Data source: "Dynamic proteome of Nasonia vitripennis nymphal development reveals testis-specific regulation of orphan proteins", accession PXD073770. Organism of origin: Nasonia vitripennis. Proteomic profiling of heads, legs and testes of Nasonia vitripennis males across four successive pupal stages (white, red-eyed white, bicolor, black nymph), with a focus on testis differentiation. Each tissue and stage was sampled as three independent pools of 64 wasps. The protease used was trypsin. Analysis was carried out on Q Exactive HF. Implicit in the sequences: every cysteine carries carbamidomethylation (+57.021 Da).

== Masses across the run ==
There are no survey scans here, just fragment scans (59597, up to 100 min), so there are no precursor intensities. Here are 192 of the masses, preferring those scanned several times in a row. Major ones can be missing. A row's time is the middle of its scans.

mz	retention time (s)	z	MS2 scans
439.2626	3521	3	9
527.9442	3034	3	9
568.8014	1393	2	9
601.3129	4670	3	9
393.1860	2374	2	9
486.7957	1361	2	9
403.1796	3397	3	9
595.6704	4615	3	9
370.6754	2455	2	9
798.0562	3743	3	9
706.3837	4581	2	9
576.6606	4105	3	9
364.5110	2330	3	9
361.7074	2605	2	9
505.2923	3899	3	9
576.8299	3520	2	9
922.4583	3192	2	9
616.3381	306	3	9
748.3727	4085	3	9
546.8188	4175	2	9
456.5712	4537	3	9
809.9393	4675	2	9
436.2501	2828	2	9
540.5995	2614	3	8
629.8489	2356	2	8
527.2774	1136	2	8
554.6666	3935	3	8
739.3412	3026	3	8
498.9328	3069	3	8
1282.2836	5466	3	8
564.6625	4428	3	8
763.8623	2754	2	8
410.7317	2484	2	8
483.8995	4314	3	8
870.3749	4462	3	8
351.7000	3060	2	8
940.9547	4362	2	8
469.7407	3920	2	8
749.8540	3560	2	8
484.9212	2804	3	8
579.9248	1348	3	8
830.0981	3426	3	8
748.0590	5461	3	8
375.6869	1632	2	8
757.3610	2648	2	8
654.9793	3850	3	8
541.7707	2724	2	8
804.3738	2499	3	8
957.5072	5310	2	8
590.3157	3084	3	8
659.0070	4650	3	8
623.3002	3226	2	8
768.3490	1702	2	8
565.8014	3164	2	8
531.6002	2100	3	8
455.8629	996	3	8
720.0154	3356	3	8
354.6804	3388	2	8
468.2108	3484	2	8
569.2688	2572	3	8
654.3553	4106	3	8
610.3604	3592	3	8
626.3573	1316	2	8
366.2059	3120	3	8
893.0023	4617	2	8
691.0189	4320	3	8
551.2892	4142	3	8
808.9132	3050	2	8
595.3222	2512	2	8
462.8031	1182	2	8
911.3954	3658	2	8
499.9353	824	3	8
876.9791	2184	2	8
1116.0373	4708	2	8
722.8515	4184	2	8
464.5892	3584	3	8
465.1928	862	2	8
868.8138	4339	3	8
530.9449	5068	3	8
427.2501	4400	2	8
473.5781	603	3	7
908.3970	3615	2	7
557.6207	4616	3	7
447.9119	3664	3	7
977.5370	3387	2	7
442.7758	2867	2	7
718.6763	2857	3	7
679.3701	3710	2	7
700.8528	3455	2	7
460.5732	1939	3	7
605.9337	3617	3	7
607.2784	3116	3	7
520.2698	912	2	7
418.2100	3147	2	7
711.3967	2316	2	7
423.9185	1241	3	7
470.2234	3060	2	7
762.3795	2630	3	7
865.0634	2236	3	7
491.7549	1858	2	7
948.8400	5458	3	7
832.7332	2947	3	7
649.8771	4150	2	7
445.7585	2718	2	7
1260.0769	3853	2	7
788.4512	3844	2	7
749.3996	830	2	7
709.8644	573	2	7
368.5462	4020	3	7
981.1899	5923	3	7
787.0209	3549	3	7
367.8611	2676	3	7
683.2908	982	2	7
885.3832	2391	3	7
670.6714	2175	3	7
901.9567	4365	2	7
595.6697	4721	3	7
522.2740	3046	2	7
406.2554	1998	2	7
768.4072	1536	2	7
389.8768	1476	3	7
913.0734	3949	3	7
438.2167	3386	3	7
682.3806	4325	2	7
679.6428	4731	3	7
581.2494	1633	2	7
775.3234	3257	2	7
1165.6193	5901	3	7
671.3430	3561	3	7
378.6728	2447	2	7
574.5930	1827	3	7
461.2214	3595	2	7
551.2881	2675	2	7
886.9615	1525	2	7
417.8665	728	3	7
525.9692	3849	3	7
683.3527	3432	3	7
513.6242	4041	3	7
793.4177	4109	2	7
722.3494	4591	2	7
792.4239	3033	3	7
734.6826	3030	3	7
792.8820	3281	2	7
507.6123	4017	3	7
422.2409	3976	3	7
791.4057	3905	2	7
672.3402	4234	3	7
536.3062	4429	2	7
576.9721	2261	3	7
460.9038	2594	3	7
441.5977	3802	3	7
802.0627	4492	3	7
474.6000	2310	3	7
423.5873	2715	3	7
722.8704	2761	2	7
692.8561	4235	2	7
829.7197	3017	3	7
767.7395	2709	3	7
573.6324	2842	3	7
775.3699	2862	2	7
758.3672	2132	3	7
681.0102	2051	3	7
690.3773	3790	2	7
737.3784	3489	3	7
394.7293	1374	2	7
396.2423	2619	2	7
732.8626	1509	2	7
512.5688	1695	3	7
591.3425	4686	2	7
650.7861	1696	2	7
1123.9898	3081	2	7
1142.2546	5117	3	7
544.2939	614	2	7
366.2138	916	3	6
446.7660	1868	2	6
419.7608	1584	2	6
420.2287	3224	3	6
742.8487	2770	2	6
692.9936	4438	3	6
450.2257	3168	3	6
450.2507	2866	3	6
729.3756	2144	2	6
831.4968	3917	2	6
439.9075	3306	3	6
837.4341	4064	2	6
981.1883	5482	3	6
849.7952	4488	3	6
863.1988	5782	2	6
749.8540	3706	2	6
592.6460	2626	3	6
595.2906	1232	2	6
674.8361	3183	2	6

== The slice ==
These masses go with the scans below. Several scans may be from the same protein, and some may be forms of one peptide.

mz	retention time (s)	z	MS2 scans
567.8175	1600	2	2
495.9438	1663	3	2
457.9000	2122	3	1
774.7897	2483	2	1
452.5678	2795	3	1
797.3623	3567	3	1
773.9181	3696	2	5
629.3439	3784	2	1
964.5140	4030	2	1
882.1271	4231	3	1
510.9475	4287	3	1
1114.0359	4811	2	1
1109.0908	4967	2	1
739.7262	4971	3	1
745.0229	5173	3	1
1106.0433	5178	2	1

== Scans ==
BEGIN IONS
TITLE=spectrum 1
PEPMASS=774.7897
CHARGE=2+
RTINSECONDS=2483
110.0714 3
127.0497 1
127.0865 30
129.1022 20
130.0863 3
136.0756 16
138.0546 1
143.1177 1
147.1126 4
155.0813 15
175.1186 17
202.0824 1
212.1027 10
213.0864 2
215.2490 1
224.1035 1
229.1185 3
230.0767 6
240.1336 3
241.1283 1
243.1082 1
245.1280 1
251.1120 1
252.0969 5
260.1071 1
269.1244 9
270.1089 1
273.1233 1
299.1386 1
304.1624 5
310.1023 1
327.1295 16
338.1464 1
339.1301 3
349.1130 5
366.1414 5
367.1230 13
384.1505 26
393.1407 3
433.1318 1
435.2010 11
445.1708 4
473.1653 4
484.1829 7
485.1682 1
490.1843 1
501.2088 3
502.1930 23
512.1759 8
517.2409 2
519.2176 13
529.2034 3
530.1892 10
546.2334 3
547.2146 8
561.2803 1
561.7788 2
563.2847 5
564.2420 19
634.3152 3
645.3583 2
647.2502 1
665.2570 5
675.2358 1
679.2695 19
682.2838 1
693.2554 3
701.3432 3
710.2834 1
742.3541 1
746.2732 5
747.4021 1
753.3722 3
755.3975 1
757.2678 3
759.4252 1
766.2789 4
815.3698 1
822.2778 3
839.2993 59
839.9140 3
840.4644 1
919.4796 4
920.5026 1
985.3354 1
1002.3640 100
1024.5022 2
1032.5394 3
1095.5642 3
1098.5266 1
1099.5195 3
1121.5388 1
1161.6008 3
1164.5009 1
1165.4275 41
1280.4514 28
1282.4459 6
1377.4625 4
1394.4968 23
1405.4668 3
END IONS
First choice: GPNDYYCDEMER
Match confidence: almost certain, 99%
Interpreted peaks: 127.0865 (a2), 136.0756 (imm. Y), 155.0813 (b2), 175.1186 (y1), 202.0824 (int(ND-28)), 212.1027 (int(PN)), 230.0767 (int(ND)), 241.1283 (a3), 251.1120 (b3-18), 252.0969 (b3-17), 269.1244 (b3), 304.1624 (y2), 327.1295 (int(PND)), 366.1414 (b4-18), 367.1230 (b4-17), 384.1505 (b4), 393.1407 (int(NDY)), 435.2010 (y3), 519.2176 (a5), 529.2034 (b5-18), 530.1892 (b5-17), 546.2334 (y4-18), 547.2146 (b5), 564.2420 (y4), 679.2695 (y5), 682.2838 (a6), 693.2554 (b6-17), 710.2834 (b6), 746.2732 (y11(2+)), 766.2789 (precursor-17(2+)), 822.2778 (y6-17), 839.2993 (y6), 985.3354 (b8), 1002.3640 (y7), 1165.4275 (y8), 1280.4514 (y9), 1377.4625 (y10-17), 1394.4968 (y10)

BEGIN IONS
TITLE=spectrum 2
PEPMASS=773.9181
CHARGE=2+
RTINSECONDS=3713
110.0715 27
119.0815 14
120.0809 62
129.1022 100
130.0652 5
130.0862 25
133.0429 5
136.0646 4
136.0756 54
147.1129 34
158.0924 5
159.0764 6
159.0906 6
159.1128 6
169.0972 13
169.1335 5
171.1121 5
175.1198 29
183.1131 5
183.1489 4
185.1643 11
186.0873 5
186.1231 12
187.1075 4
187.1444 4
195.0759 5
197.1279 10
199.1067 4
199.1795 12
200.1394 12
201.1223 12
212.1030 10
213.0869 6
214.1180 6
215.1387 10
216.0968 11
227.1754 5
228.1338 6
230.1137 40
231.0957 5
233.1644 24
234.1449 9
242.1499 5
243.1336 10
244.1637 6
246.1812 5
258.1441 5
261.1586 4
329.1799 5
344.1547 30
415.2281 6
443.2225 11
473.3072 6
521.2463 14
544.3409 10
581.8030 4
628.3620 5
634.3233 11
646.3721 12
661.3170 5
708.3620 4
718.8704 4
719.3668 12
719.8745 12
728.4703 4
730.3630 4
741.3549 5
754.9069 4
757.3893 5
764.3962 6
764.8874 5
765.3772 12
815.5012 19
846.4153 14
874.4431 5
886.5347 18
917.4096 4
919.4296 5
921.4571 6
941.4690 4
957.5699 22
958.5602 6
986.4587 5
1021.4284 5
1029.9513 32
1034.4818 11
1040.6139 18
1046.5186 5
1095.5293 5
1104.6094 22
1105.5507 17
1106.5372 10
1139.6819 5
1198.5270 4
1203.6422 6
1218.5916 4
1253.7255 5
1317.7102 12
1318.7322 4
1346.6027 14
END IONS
First choice: TQNVM(ox)AASAIANIVK
Match confidence: almost certain, 99%
Interpreted peaks: 129.1022 (y1-18), 130.0862 (y1-17), 147.1129 (y1), 212.1030 (b2-18), 213.0869 (b2-17), 230.1137 (b2), 246.1812 (y2), 344.1547 (b3), 415.2281 (a4), 443.2225 (b4), 473.3072 (y4), 544.3409 (y5), 728.4703 (y7), 815.5012 (y8), 886.5347 (y9), 957.5699 (y10), 986.4587 (b10-17), 1040.6139 (y11-64), 1104.6094 (y11), 1139.6819 (y12-64), 1253.7255 (y13-64), 1317.7102 (y13)

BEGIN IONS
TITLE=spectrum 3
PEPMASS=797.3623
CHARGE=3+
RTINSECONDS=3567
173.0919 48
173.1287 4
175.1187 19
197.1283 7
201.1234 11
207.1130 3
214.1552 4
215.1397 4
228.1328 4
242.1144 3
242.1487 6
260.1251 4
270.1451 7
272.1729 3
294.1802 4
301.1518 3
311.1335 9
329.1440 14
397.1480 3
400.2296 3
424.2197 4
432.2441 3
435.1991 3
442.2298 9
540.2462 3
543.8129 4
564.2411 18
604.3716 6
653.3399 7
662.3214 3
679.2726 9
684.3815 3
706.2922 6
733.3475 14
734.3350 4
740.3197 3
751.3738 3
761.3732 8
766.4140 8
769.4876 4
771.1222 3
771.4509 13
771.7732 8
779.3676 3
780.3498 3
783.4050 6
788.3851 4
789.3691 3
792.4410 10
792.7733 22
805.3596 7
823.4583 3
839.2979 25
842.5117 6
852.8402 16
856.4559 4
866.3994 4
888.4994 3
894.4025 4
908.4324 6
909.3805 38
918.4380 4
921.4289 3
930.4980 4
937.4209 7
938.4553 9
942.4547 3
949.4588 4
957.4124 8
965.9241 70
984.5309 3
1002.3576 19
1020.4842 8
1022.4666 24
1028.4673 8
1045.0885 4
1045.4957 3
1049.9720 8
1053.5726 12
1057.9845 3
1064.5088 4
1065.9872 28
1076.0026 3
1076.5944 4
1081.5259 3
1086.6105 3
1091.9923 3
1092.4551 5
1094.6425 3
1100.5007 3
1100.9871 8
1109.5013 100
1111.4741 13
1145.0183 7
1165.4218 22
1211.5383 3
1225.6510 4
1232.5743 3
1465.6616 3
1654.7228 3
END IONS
Against scan 1, the neutral mass is about 841.50 Da heavier. Shared peaks include that scan's y1, y3, y4, y5, y6, y7 and y8. Shifted by that mass: that scan's b4 to 1225.6510 (b12 here).
First choice: TASSIILRGPNDYYCDEMER
Match confidence: almost certain, 99%
Interpreted peaks: 173.0919 (b2), 173.1287 (int(SI-28)), 175.1187 (y1), 201.1234 (int(SI)), 242.1144 (b3-18), 260.1251 (b3), 329.1440 (b4-18), 435.1991 (y3), 442.2298 (b5-18), 564.2411 (y4), 679.2726 (y5), 839.2979 (y6), 842.5117 (b8), 852.8402 (y13(2+)), 909.3805 (y14(2+)), 957.4124 (y15-17(2+)), 965.9241 (y15(2+)), 1002.3576 (y7), 1022.4666 (y16(2+)), 1065.9872 (y17(2+)), 1100.5007 (y18-18(2+)), 1100.9871 (y18-17(2+)), 1109.5013 (y18(2+)), 1145.0183 (y19(2+)), 1165.4218 (y8), 1225.6510 (b12)

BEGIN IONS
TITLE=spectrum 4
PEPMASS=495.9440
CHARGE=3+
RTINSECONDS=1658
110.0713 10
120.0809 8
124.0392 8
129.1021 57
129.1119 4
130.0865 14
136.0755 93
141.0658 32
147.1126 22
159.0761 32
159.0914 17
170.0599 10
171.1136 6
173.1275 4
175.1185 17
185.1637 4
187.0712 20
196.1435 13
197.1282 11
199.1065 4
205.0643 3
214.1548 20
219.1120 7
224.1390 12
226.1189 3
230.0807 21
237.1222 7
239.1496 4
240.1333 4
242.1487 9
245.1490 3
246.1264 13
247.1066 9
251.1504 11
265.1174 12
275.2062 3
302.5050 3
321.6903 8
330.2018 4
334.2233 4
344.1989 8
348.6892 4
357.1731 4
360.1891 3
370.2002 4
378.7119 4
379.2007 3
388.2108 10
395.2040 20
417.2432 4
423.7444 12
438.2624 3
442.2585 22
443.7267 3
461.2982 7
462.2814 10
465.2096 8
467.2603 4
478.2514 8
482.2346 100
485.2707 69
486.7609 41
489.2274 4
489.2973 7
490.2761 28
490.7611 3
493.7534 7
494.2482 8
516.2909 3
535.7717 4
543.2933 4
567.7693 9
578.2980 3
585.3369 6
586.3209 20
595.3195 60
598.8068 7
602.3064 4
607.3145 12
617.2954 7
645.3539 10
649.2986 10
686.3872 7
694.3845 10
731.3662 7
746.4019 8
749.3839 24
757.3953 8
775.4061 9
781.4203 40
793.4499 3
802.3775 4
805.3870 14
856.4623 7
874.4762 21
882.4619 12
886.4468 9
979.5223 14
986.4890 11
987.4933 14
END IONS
First choice: QKIHPTSVISGYR
Match confidence: almost certain, 99%
Interpreted peaks: 110.0713 (imm. H), 120.0809 (b2-18(2+)), 129.1119 (imm. R), 136.0755 (imm. Y), 175.1185 (y1), 239.1496 (b2-18), 240.1333 (b2-17), 245.1490 (b4-18(2+)), 344.1989 (b6-18(2+)), 388.2108 (b7-17(2+)), 395.2040 (y3), 465.2096 (y4-17), 482.2346 (y4), 489.2973 (b4-18), 578.2980 (y5-17), 595.3195 (y5), 694.3845 (y6), 775.4061 (b7-17), 781.4203 (y7), 874.4762 (b8-17), 882.4619 (y8), 979.5223 (y9)

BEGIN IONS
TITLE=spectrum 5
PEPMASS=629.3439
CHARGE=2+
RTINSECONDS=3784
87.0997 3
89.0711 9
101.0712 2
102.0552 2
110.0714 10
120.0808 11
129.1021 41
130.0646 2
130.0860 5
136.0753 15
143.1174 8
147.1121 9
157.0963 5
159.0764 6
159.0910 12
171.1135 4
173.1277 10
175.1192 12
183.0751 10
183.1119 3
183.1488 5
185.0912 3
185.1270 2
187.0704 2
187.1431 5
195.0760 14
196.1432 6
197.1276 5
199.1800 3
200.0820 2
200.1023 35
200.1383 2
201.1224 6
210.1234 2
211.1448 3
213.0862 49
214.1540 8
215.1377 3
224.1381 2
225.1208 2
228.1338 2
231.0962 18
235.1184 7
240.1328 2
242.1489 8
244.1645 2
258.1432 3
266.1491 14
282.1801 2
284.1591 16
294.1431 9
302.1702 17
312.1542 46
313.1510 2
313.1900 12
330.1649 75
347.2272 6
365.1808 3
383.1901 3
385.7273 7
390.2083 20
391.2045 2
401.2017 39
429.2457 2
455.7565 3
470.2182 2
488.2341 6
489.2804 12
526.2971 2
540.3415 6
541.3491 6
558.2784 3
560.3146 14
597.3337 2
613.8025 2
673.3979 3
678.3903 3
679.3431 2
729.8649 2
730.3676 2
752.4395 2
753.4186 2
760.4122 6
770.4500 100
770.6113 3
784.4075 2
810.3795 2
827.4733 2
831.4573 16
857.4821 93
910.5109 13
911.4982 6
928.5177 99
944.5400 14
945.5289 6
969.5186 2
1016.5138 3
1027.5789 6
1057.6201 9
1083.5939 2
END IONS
First choice: (ac)-STVASPLAVGGTR
Match confidence: almost certain, 99%
Interpreted peaks: 102.0552 (a1), 129.1021 (int(VG-28)), 143.1174 (int(VA-28)), 157.0963 (int(VG)), 159.0764 (int(AS)), 171.1135 (int(VA)), 173.1277 (int(TV-28)), 175.1192 (y1), 183.1119 (int(TV-18)), 183.1488 (int(PL-28)), 185.0912 (int(SP)), 185.1270 (int(LA)), 201.1224 (int(TV)), 211.1448 (int(PL)), 213.0862 (b2-18), 228.1338 (int(AVG)), 231.0962 (b2), 240.1328 (int(VAS-18)), 258.1432 (int(VAS)), 282.1801 (int(PLA)), 302.1702 (a3), 312.1542 (b3-18), 330.1649 (b3), 383.1901 (b4-18), 385.7273 (y8(2+)), 390.2083 (y4), 401.2017 (b4), 429.2457 (y9(2+)), 455.7565 (y10-18(2+)), 470.2182 (b5-18), 488.2341 (b5), 489.2804 (y5), 560.3146 (y6), 673.3979 (y7), 752.4395 (y8-18), 753.4186 (y8-17), 770.4500 (y8), 857.4821 (y9), 910.5109 (y10-18), 911.4982 (y10-17), 928.5177 (y10), 1027.5789 (y11)

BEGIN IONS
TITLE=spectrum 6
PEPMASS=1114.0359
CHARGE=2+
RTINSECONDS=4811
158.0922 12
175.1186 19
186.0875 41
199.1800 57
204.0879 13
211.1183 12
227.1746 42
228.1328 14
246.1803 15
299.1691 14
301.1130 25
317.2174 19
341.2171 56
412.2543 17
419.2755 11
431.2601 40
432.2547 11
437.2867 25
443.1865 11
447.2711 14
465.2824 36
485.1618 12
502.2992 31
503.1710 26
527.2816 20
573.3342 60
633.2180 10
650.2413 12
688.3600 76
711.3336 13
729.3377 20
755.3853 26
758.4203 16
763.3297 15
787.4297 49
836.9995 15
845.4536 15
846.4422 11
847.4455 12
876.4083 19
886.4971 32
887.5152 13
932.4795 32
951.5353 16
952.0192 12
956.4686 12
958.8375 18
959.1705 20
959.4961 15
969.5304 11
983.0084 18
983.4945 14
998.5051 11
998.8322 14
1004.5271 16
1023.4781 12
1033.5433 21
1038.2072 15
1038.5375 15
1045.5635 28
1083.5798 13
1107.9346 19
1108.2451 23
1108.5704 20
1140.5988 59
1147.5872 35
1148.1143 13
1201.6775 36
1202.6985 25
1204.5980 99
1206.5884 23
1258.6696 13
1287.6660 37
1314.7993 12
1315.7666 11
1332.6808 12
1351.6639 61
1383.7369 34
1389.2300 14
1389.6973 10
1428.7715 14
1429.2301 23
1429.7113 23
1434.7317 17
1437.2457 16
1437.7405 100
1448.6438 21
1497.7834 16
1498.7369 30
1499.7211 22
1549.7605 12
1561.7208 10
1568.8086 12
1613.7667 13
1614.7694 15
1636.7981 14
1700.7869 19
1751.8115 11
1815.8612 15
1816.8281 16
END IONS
First choice: IINADSDFFGNM(ox)VVDAANAVK
Match confidence: almost certain, 99%
Interpreted peaks: 199.1800 (a2), 227.1746 (b2), 246.1803 (y2), 299.1691 (int(INA)), 301.1130 (int(NAD)), 317.2174 (y3), 341.2171 (b3), 412.2543 (b4), 431.2601 (y4), 502.2992 (y5), 527.2816 (b5), 573.3342 (y6), 688.3600 (y7), 711.3336 (b7-18), 729.3377 (b7), 787.4297 (y8), 876.4083 (b8), 886.4971 (y9), 969.5304 (y10-64), 1023.4781 (b9), 1083.5798 (y11-64), 1140.5988 (y12-64), 1204.5980 (y12), 1287.6660 (y13-64), 1351.6639 (y13), 1434.7317 (y14-64), 1498.7369 (y14), 1549.7605 (y15-64), 1613.7667 (y15), 1614.7694 (y15 isotope), 1636.7981 (y16-64), 1700.7869 (y16), 1751.8115 (y17-64)

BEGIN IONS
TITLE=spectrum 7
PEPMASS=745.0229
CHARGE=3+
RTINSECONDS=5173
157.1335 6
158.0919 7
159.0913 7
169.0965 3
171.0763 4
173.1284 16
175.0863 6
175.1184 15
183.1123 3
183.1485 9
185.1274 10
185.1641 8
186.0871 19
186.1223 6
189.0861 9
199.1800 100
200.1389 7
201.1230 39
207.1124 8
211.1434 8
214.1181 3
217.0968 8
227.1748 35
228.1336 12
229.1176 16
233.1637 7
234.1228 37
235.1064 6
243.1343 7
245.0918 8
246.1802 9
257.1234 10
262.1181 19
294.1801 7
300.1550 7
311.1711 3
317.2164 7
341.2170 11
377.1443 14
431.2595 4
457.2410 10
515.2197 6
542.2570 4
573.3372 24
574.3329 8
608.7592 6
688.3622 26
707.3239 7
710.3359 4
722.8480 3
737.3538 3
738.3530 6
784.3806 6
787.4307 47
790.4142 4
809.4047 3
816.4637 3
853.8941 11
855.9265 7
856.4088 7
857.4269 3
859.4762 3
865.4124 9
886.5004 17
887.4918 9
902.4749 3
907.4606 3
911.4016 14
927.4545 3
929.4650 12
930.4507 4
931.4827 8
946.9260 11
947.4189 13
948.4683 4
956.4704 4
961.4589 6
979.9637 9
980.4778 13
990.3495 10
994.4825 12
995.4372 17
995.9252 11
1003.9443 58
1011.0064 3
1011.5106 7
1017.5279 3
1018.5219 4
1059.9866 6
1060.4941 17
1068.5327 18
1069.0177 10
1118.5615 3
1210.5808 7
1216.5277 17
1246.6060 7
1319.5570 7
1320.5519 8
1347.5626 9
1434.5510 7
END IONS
Against scan 6, this peptide measures about 5.99 Da heavier. Recurring here: that scan's b3, y2, y3, y4, y6, y7, y8 and y9.
First choice: IINADSDFFGNMVVDAANAVK plus a sodium ion in place of a proton (+21.982 Da), site not determined
Match confidence: highly likely, 90%
Interpreted peaks: 199.1800 (a2), 227.1748 (b2), 246.1802 (y2), 257.1234 (int(AAN)), 317.2164 (y3), 341.2170 (b3), 431.2595 (y4), 573.3372 (y6), 688.3622 (y7), 707.3239 (y20(3+)), 787.4307 (y8), 853.8941 (y16(2+)), 886.5004 (y9), 911.4016 (y17(2+)), 946.9260 (y18(2+)), 995.4372 (y19-17(2+)), 1003.9443 (y19(2+)), 1017.5279 (y10), 1060.4941 (y20(2+)), 1216.5277 (b11), 1347.5626 (b12)

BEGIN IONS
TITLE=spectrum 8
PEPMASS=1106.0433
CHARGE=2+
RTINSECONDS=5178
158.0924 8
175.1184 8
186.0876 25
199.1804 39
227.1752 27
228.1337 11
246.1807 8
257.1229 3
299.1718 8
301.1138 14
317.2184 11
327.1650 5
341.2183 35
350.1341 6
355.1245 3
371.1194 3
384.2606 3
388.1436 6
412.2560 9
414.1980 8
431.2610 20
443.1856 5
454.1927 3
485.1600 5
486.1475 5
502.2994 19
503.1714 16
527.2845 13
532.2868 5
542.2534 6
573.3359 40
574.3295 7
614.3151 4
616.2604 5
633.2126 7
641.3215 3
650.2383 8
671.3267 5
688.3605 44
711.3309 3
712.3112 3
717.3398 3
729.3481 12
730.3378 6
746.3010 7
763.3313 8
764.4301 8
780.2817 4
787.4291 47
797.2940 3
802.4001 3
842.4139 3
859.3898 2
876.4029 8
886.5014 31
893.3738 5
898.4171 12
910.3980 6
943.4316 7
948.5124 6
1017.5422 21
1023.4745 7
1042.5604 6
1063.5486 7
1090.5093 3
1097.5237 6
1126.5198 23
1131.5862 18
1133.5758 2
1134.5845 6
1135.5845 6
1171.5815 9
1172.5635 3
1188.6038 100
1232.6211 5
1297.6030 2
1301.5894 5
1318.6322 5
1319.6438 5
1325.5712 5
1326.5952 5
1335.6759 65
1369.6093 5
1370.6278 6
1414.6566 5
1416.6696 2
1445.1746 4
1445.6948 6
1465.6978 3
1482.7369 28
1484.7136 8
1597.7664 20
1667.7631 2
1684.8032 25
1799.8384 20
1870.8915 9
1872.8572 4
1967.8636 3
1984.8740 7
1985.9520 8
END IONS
Against scan 6, the neutral mass is about 15.99 Da lighter. The peaks in common include that scan's y2, y3, y4, y5, y6, y7, y8 and y9. Moved by the same mass: scan 6's y12 to 1188.6038, y13 to 1335.6759, y14 to 1482.7369, y15 to 1597.7664, y16 to 1684.8032.
First choice: IINADSDFFGNMVVDAANAVK
Match confidence: almost certain, 99%
Interpreted peaks: 158.0924 (int(NA-28)), 186.0876 (int(NA)), 199.1804 (a2), 227.1752 (b2), 228.1337 (int(IN)), 246.1807 (y2), 257.1229 (int(AAN)), 299.1718 (int(INA)), 301.1138 (int(NAD)), 317.2184 (y3), 341.2183 (b3), 350.1341 (int(SDF)), 384.2606 (a4), 388.1436 (int(NADS)), 412.2560 (b4), 414.1980 (int(INAD)), 431.2610 (y4), 502.2994 (y5), 527.2845 (b5), 573.3359 (y6), 614.3151 (b6), 671.3267 (y7-17), 688.3605 (y7), 711.3309 (b7-18), 712.3112 (b7-17), 729.3481 (b7), 787.4291 (y8), 859.3898 (b8-17), 876.4029 (b8), 886.5014 (y9), 1017.5422 (y10), 1023.4745 (b9), 1097.5237 (precursor-17(2+)), 1131.5862 (y11), 1171.5815 (y12-17), 1188.6038 (y12), 1318.6322 (y13-17), 1319.6438 (y13-17 isotope), 1325.5712 (b12), 1335.6759 (y13), 1465.6978 (y14-17), 1482.7369 (y14), 1597.7664 (y15), 1667.7631 (y16-17), 1684.8032 (y16), 1799.8384 (y17), 1967.8636 (y19-17)

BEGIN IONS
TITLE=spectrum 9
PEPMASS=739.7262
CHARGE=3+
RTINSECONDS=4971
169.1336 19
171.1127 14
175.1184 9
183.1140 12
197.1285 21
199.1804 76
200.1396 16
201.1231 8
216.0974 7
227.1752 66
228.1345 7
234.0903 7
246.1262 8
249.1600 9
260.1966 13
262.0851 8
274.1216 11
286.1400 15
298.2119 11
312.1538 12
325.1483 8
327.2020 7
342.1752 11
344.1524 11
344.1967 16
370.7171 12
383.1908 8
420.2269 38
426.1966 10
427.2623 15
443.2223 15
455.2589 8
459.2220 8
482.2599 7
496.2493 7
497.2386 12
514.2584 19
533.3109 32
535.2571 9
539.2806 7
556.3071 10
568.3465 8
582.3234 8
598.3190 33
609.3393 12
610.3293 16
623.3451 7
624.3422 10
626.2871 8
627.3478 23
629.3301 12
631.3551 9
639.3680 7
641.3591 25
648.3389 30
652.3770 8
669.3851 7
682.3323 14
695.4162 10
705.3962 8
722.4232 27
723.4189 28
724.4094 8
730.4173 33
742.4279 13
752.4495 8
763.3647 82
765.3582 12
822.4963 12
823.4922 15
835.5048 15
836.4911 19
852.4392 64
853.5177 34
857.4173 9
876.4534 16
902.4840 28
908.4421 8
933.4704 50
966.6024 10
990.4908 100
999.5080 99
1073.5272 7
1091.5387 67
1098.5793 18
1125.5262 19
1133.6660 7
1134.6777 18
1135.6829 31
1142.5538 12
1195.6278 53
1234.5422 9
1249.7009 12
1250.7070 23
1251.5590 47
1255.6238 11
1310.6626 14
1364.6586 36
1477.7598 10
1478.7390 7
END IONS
First choice: ILATGANVILCTGGIDDLCLK
Match confidence: almost certain, 99%
Interpreted peaks: 171.1127 (int(GI)), 199.1804 (a2), 216.0974 (int(TGG)), 227.1752 (b2), 228.1345 (int(GGI)), 234.0903 (int(CT-28)), 246.1262 (int(LC-28)), 260.1966 (y2), 262.0851 (int(CT)), 274.1216 (int(LC)), 286.1400 (int(GID)), 298.2119 (b3), 327.2020 (int(NVI)), 342.1752 (int(GANV)), 420.2269 (y3), 533.3109 (y4), 623.3451 (b7-18), 626.2871 (y11(2+)), 641.3591 (b7), 648.3389 (y5), 722.4232 (b8-18), 763.3647 (y6), 835.5048 (b9-18), 836.4911 (b9-17), 853.5177 (b9), 876.4534 (y7), 933.4704 (y8), 966.6024 (b10), 990.4908 (y9), 1073.5272 (y10-18), 1091.5387 (y10), 1234.5422 (y11-17), 1251.5590 (y11), 1364.6586 (y12)

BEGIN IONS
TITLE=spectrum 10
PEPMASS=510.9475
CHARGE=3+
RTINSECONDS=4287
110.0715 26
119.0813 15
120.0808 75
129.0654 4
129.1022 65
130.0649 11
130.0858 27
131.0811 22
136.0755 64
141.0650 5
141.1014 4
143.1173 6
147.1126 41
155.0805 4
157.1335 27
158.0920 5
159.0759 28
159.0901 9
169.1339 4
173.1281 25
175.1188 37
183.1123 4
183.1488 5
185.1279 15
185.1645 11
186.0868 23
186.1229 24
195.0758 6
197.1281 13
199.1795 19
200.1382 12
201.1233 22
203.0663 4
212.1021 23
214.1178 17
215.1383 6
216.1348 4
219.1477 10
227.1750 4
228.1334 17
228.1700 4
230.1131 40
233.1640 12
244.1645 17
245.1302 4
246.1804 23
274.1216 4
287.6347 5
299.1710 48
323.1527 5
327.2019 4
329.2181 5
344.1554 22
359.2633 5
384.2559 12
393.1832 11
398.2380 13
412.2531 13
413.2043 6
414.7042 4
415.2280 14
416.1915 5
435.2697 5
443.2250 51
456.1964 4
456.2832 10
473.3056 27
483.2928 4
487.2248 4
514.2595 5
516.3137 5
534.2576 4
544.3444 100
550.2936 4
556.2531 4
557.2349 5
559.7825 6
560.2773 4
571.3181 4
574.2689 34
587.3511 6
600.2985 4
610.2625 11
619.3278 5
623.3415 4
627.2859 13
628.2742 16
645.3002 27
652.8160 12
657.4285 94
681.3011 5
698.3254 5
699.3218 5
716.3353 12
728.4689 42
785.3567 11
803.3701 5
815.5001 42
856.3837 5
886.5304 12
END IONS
Against scan 2, the neutral mass is about 16.00 Da lighter. Shared peaks include that scan's b4, y1, y2, y4, y5, y7, y8 and y9.
First choice: TQNVMAASAIANIVK
Match confidence: almost certain, 99%
Interpreted peaks: 129.1022 (y1-18), 130.0858 (y1-17), 131.0811 (int(AS-28)), 141.0650 (int(AS-18)), 147.1126 (y1), 157.1335 (int(AI-28)), 158.0920 (int(AN-28)), 159.0759 (int(AS)), 185.1279 (int(AI)), 186.0868 (int(AN)), 186.1229 (int(NV-28)), 200.1382 (int(NI-28)), 212.1021 (b2-18), 214.1178 (int(NV)), 228.1334 (int(NI)), 228.1700 (y2-18), 230.1131 (b2), 246.1804 (y2), 274.1216 (int(MAA)), 299.1710 (int(IAN)), 327.2019 (int(NIV)), 329.2181 (y6(2+)), 344.1554 (b3), 359.2633 (y3), 398.2380 (int(ANIV)), 412.2531 (int(IANI)), 415.2280 (a4), 443.2250 (b4), 456.2832 (y4-17), 473.3056 (y4), 544.3444 (y5), 556.2531 (b5-18), 557.2349 (b5-17), 574.2689 (b5), 627.2859 (b6-18), 628.2742 (b6-17), 645.3002 (b6), 657.4285 (y6), 698.3254 (b7-18), 716.3353 (b7), 728.4689 (y7), 785.3567 (b8-18), 803.3701 (b8), 815.5001 (y8), 886.5304 (y9)

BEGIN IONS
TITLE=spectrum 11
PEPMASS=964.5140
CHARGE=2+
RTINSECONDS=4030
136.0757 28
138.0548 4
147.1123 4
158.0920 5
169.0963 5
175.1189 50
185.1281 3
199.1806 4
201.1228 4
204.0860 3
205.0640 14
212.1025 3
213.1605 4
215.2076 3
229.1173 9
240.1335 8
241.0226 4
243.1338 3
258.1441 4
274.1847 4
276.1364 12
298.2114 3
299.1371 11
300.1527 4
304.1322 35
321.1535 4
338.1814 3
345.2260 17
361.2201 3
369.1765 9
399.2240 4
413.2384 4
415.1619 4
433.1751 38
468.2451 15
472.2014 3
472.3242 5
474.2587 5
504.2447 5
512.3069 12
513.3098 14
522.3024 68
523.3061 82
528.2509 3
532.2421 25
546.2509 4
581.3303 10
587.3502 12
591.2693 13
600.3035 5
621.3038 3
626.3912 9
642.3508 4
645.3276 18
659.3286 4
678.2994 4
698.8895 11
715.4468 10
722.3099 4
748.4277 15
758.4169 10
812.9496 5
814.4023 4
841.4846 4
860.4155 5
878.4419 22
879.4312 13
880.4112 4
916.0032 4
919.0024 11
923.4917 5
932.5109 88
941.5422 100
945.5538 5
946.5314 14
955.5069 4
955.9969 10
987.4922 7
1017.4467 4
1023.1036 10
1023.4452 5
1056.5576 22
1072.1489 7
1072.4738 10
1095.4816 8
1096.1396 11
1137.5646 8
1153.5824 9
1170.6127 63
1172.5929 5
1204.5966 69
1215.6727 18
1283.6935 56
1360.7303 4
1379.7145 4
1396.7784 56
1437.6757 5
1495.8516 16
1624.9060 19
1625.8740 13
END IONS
First choice: M(ox)GVEVLINDPEKLEGIR
Match confidence: almost certain, 99%
Interpreted peaks: 158.0920 (y1-17), 175.1189 (y1), 201.1228 (int(VE-28)), 205.0640 (b2), 213.1605 (int(VL)), 229.1173 (int(VE)), 240.1335 (b3-64), 243.1338 (int(LE)), 258.1441 (int(EK)), 276.1364 (a3), 300.1527 (int(LEG)), 304.1322 (b3), 345.2260 (y3), 369.1765 (b4-64), 413.2384 (int(LEGI)), 415.1619 (b4-18), 433.1751 (b4), 468.2451 (b5-64), 504.2447 (a5), 532.2421 (b5), 581.3303 (b6-64), 587.3502 (y5), 642.3508 (y11(2+)), 645.3276 (b6), 698.8895 (y12(2+)), 715.4468 (y6), 748.4277 (y13(2+)), 758.4169 (b7), 812.9496 (y14(2+)), 932.5109 (precursor-64(2+)), 941.5422 (y8), 955.5069 (precursor-18(2+)), 955.9969 (precursor-17(2+)), 1153.5824 (y10-17), 1170.6127 (y10), 1283.6935 (y11), 1396.7784 (y12), 1495.8516 (y13)

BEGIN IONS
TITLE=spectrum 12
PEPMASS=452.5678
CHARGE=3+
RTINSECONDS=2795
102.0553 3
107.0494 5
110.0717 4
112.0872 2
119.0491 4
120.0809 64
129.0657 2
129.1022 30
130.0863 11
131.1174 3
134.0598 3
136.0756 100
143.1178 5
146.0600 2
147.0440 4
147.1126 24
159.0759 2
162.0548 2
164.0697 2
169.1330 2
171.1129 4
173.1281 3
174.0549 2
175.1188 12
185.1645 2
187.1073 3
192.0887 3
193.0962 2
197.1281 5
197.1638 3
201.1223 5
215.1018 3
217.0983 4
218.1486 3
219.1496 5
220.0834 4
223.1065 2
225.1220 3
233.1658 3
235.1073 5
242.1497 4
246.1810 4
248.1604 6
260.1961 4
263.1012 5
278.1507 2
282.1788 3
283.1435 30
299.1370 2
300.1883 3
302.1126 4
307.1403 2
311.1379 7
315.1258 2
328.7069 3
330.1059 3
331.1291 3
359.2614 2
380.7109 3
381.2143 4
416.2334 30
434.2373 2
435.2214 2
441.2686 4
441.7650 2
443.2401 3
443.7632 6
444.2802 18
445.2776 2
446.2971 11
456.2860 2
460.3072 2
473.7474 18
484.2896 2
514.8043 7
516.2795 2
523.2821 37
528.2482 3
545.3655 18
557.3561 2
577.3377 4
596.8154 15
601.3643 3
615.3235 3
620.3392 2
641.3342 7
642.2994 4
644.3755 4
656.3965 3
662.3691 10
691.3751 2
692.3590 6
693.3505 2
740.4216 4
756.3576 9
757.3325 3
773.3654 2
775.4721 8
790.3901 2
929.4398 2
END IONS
First choice: YFVDAGAMAVRR
Match confidence: almost certain, 99%
Interpreted peaks: 112.0872 (imm. R-17), 120.0809 (imm. F), 129.0657 (int(AG)), 136.0756 (imm. Y), 143.1178 (int(AV-28)), 171.1129 (int(AV)), 175.1188 (y1), 187.1073 (int(VD-28)), 215.1018 (int(VD)), 283.1435 (a2), 311.1379 (b2), 380.7109 (y7(2+)), 416.2334 (y8(2+)), 473.7474 (y9(2+)), 523.2821 (y10(2+)), 596.8154 (y11(2+))

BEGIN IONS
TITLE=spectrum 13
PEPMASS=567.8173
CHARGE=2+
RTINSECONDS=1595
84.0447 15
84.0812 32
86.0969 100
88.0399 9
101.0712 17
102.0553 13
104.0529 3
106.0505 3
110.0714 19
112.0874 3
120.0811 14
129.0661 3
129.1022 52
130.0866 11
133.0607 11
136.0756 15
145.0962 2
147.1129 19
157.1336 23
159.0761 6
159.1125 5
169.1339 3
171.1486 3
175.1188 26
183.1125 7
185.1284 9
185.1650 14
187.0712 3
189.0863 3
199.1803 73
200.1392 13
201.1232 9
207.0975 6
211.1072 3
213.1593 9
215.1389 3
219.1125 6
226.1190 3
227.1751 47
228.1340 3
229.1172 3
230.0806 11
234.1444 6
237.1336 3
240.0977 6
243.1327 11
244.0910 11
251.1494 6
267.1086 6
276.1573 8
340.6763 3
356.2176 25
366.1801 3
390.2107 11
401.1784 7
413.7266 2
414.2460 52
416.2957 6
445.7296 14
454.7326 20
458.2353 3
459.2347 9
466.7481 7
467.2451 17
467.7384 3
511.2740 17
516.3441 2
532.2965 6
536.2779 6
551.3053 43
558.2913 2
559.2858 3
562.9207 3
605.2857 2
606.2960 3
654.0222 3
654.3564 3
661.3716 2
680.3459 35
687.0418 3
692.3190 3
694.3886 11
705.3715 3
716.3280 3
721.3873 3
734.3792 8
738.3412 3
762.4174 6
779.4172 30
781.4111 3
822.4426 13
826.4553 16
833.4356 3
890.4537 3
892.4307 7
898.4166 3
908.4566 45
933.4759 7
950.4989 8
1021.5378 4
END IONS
First choice: LLEVEHPAAR
Match confidence: almost certain, 99%
Interpreted peaks: 84.0447 (imm. E-18), 86.0969 (imm. L/I), 102.0553 (imm. E), 110.0714 (imm. H), 112.0874 (imm. R-17), 175.1188 (y1), 199.1803 (a2), 201.1232 (int(EV-28)), 211.1072 (int(EV-18)), 215.1389 (int(LE-28)), 227.1751 (b2), 229.1172 (int(EV)), 243.1327 (int(LE)), 267.1086 (int(EH)), 276.1573 (y5(2+)), 340.6763 (y6(2+)), 356.2176 (b3), 390.2107 (y7(2+)), 414.2460 (y4), 445.7296 (y8-18(2+)), 454.7326 (y8(2+)), 511.2740 (y9(2+)), 551.3053 (y5), 680.3459 (y6), 721.3873 (b6), 779.4172 (y7), 890.4537 (y8-18), 908.4566 (y8), 1021.5378 (y9)

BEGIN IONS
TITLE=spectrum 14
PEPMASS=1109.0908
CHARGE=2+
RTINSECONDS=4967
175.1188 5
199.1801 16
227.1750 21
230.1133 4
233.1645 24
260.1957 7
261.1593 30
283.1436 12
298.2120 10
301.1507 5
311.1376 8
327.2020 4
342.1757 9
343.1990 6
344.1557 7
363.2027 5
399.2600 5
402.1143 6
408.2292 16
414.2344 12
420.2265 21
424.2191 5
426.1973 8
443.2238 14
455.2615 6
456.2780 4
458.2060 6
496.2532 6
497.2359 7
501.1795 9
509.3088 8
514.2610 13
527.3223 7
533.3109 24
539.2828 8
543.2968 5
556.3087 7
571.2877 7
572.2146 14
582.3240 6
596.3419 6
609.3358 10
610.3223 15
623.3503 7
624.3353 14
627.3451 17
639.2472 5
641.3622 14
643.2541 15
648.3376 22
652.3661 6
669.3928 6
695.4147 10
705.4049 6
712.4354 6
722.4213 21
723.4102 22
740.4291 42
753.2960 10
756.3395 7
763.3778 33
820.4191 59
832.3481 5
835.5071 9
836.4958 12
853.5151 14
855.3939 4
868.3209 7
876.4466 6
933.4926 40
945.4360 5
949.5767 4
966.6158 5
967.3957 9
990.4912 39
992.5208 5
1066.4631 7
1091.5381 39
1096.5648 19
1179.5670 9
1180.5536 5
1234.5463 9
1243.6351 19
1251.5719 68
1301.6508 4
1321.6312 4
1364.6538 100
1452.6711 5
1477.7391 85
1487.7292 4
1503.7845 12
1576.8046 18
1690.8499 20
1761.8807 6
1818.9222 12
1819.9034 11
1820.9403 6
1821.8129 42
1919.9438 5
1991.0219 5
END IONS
Same neutral mass as scan 9, at another charge and at about the same time. The peaks in common include that scan's y3, y4, y5, y7, y9, y10, y11 and y12.
First choice: ILATGANVILCTGGIDDLCLK
Match confidence: highly likely, 90%
Interpreted peaks: 199.1801 (a2), 227.1750 (b2), 230.1133 (int(ATG)), 260.1957 (y2), 298.2120 (b3), 301.1507 (int(ATGA)), 327.2020 (int(NVI)), 342.1757 (int(GANV)), 343.1990 (int(LATG)), 344.1557 (int(TGAN)), 399.2600 (b4), 420.2265 (y3), 456.2780 (b5), 509.3088 (b6-18), 527.3223 (b6), 533.3109 (y4), 623.3503 (b7-18), 624.3353 (b7-17), 641.3622 (b7), 648.3376 (y5), 712.4354 (a8), 722.4213 (b8-18), 723.4102 (b8-17), 740.4291 (b8), 835.5071 (b9-18), 836.4958 (b9-17), 853.5151 (b9), 876.4466 (y7), 949.5767 (b10-17), 990.4912 (y9), 1091.5381 (y10), 1234.5463 (y11-17), 1251.5719 (y11), 1364.6538 (y12), 1477.7391 (y13), 1576.8046 (y14), 1690.8499 (y15), 1761.8807 (y16), 1818.9222 (y17), 1919.9438 (y18)

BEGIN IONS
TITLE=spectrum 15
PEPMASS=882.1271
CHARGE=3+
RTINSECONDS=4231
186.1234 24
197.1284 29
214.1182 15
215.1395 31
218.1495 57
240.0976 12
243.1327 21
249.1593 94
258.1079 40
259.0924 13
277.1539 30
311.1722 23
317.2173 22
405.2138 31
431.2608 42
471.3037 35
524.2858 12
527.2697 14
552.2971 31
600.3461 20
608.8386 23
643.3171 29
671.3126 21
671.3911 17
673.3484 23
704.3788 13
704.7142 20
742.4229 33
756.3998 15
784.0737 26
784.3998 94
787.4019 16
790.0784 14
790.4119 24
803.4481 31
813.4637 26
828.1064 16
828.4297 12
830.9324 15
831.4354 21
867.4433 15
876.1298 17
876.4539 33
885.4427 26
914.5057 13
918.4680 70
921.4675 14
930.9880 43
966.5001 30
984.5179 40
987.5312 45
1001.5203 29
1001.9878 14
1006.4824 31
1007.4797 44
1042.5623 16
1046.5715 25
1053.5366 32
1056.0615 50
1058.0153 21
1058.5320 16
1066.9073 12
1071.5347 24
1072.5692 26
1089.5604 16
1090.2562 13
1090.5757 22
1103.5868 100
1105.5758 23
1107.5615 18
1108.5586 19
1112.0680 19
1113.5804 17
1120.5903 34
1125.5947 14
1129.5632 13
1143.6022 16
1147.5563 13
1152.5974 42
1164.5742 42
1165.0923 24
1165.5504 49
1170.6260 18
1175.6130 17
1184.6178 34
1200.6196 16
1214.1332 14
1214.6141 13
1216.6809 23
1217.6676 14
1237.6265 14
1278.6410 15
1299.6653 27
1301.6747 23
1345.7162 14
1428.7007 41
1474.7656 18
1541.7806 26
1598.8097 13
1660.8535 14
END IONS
First choice: YIQEHLTVSVEELGKDCLVNVAK
Match confidence: almost certain, 99%
Interpreted peaks: 186.1234 (int(GK)), 197.1284 (int(LT-18)), 214.1182 (int(VN)), 215.1395 (int(LT)), 218.1495 (y2), 240.0976 (int(QE-18)), 243.1327 (int(EL)), 249.1593 (a2), 258.1079 (int(QE)), 259.0924 (int(EE)), 277.1539 (b2), 317.2173 (y3), 405.2138 (b3), 431.2608 (y4), 527.2697 (b9-18(2+)), 552.2971 (y10(2+)), 608.8386 (y11(2+)), 643.3171 (a5), 671.3126 (b5), 673.3484 (y12(2+)), 756.3998 (a6), 784.3998 (b6), 787.4019 (y14(2+)), 790.0784 (y21(3+)), 790.4119 (y21(3+) isotope), 803.4481 (y7), 830.9324 (y15(2+)), 831.4354 (y15(2+) isotope), 867.4433 (b7-18), 876.1298 (precursor-18(3+)), 876.4539 (precursor-17(3+)), 885.4427 (b7), 918.4680 (y8), 921.4675 (b16(2+)), 930.9880 (y17(2+)), 966.5001 (b8-18), 984.5179 (b8), 987.5312 (y18(2+)), 1046.5715 (y9), 1053.5366 (b9-18), 1056.0615 (y19(2+)), 1058.0153 (b18(2+)), 1071.5347 (b9), 1103.5868 (y10), 1107.5615 (b19(2+)), 1112.0680 (y20-17(2+)), 1120.5903 (y20(2+)), 1152.5974 (b10-18), 1164.5742 (b20(2+)), 1170.6260 (b10), 1175.6130 (y21-18(2+)), 1184.6178 (y21(2+)), 1214.1332 (b21(2+)), 1216.6809 (y11), 1299.6653 (b11), 1345.7162 (y12), 1428.7007 (b12), 1474.7656 (y13), 1541.7806 (b13), 1598.8097 (b14), 1660.8535 (y15)

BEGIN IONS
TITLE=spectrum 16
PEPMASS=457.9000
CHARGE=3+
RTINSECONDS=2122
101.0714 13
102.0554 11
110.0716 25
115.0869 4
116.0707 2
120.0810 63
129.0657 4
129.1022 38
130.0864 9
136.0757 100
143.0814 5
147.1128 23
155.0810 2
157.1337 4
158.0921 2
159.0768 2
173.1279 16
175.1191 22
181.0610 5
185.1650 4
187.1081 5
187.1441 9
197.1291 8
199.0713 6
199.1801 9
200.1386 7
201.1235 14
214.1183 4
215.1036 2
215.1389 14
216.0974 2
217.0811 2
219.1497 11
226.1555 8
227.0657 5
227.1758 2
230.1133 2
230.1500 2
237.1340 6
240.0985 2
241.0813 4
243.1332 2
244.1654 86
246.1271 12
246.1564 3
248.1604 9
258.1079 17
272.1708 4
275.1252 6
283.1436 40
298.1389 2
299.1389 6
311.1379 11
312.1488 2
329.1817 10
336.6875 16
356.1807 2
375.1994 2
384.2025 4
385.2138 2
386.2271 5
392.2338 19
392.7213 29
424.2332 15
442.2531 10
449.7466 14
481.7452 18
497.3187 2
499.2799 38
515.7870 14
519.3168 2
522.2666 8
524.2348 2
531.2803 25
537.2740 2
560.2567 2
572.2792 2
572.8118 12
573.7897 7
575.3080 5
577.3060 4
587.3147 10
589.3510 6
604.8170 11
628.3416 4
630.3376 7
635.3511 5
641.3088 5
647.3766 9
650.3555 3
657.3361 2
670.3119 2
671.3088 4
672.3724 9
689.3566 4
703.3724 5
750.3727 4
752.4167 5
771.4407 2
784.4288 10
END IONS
Compared with scan 12, this peptide measures about 16.00 Da heavier. The peaks in common include scan 12's b2 and y1. Shifted by that mass, divided by the ion's charge: scan 12's y8(2+) to 424.2332, y9(2+) to 481.7452, y10(2+) to 531.2803, y11(2+) to 604.8170.
First choice: YFVDAGAM(ox)AVRR
Match confidence: highly likely, 90%
Interpreted peaks: 120.0810 (imm. F), 136.0757 (imm. Y), 158.0921 (y1-17), 175.1191 (y1), 283.1436 (a2), 311.1379 (b2), 392.2338 (y8-64(2+)), 424.2332 (y8(2+)), 449.7466 (y9-64(2+)), 481.7452 (y9(2+)), 499.2799 (y10-64(2+)), 531.2803 (y10(2+)), 572.8118 (y11-64(2+)), 604.8170 (y11(2+))

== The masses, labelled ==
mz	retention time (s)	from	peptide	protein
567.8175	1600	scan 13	LLEVEHPAAR	T-complex protein 1 subunit alpha (A0A7M7G490)
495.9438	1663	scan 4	QKIHPTSVISGYR	T-complex protein 1 subunit alpha (A0A7M7G490)
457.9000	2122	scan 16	YFVDAGAM(ox)AVRR	T-complex protein 1 subunit alpha (A0A7M7G490)
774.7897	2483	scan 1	GPNDYYCDEMER	T-complex protein 1 subunit alpha (A0A7M7G490)
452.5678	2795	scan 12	YFVDAGAMAVRR	T-complex protein 1 subunit alpha (A0A7M7G490)
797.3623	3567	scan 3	TASSIILRGPNDYYCDEMER	T-complex protein 1 subunit alpha (A0A7M7G490)
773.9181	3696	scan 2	TQNVM(ox)AASAIANIVK	T-complex protein 1 subunit alpha (A0A7M7G490)
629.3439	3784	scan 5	(ac)-STVASPLAVGGTR	T-complex protein 1 subunit alpha (A0A7M7G490)
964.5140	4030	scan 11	M(ox)GVEVLINDPEKLEGIR	T-complex protein 1 subunit alpha (A0A7M7G490)
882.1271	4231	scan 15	YIQEHLTVSVEELGKDCLVNVAK	T-complex protein 1 subunit alpha (A0A7M7G490)
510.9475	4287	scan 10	TQNVMAASAIANIVK	T-complex protein 1 subunit alpha (A0A7M7G490)
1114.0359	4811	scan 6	IINADSDFFGNM(ox)VVDAANAVK	T-complex protein 1 subunit alpha (A0A7M7G490)
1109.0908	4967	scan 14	ILATGANVILCTGGIDDLCLK	T-complex protein 1 subunit alpha (A0A7M7G490)
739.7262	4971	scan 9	ILATGANVILCTGGIDDLCLK	T-complex protein 1 subunit alpha (A0A7M7G490)
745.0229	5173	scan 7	IINADSDFFGNMVVDAANAVK and a sodium ion in place of a proton (+21.982 Da), position not fixed by the fragments	T-complex protein 1 subunit alpha (A0A7M7G490)
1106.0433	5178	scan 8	IINADSDFFGNMVVDAANAVK	T-complex protein 1 subunit alpha (A0A7M7G490)

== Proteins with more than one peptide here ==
- Scans 1, 2, 3, 4, 5, 6, 7, 8, 9, 10, 11, 12, 13, 14, 15 and 16: 11 peptides of T-complex protein 1 subunit alpha (100115577, A0A7M7G490). These scans cover residues 2-14, 22-36, 67-76, 113-125, 134-156, 163-183, 251-267, 281-313 and 374-393 of its 557 residues.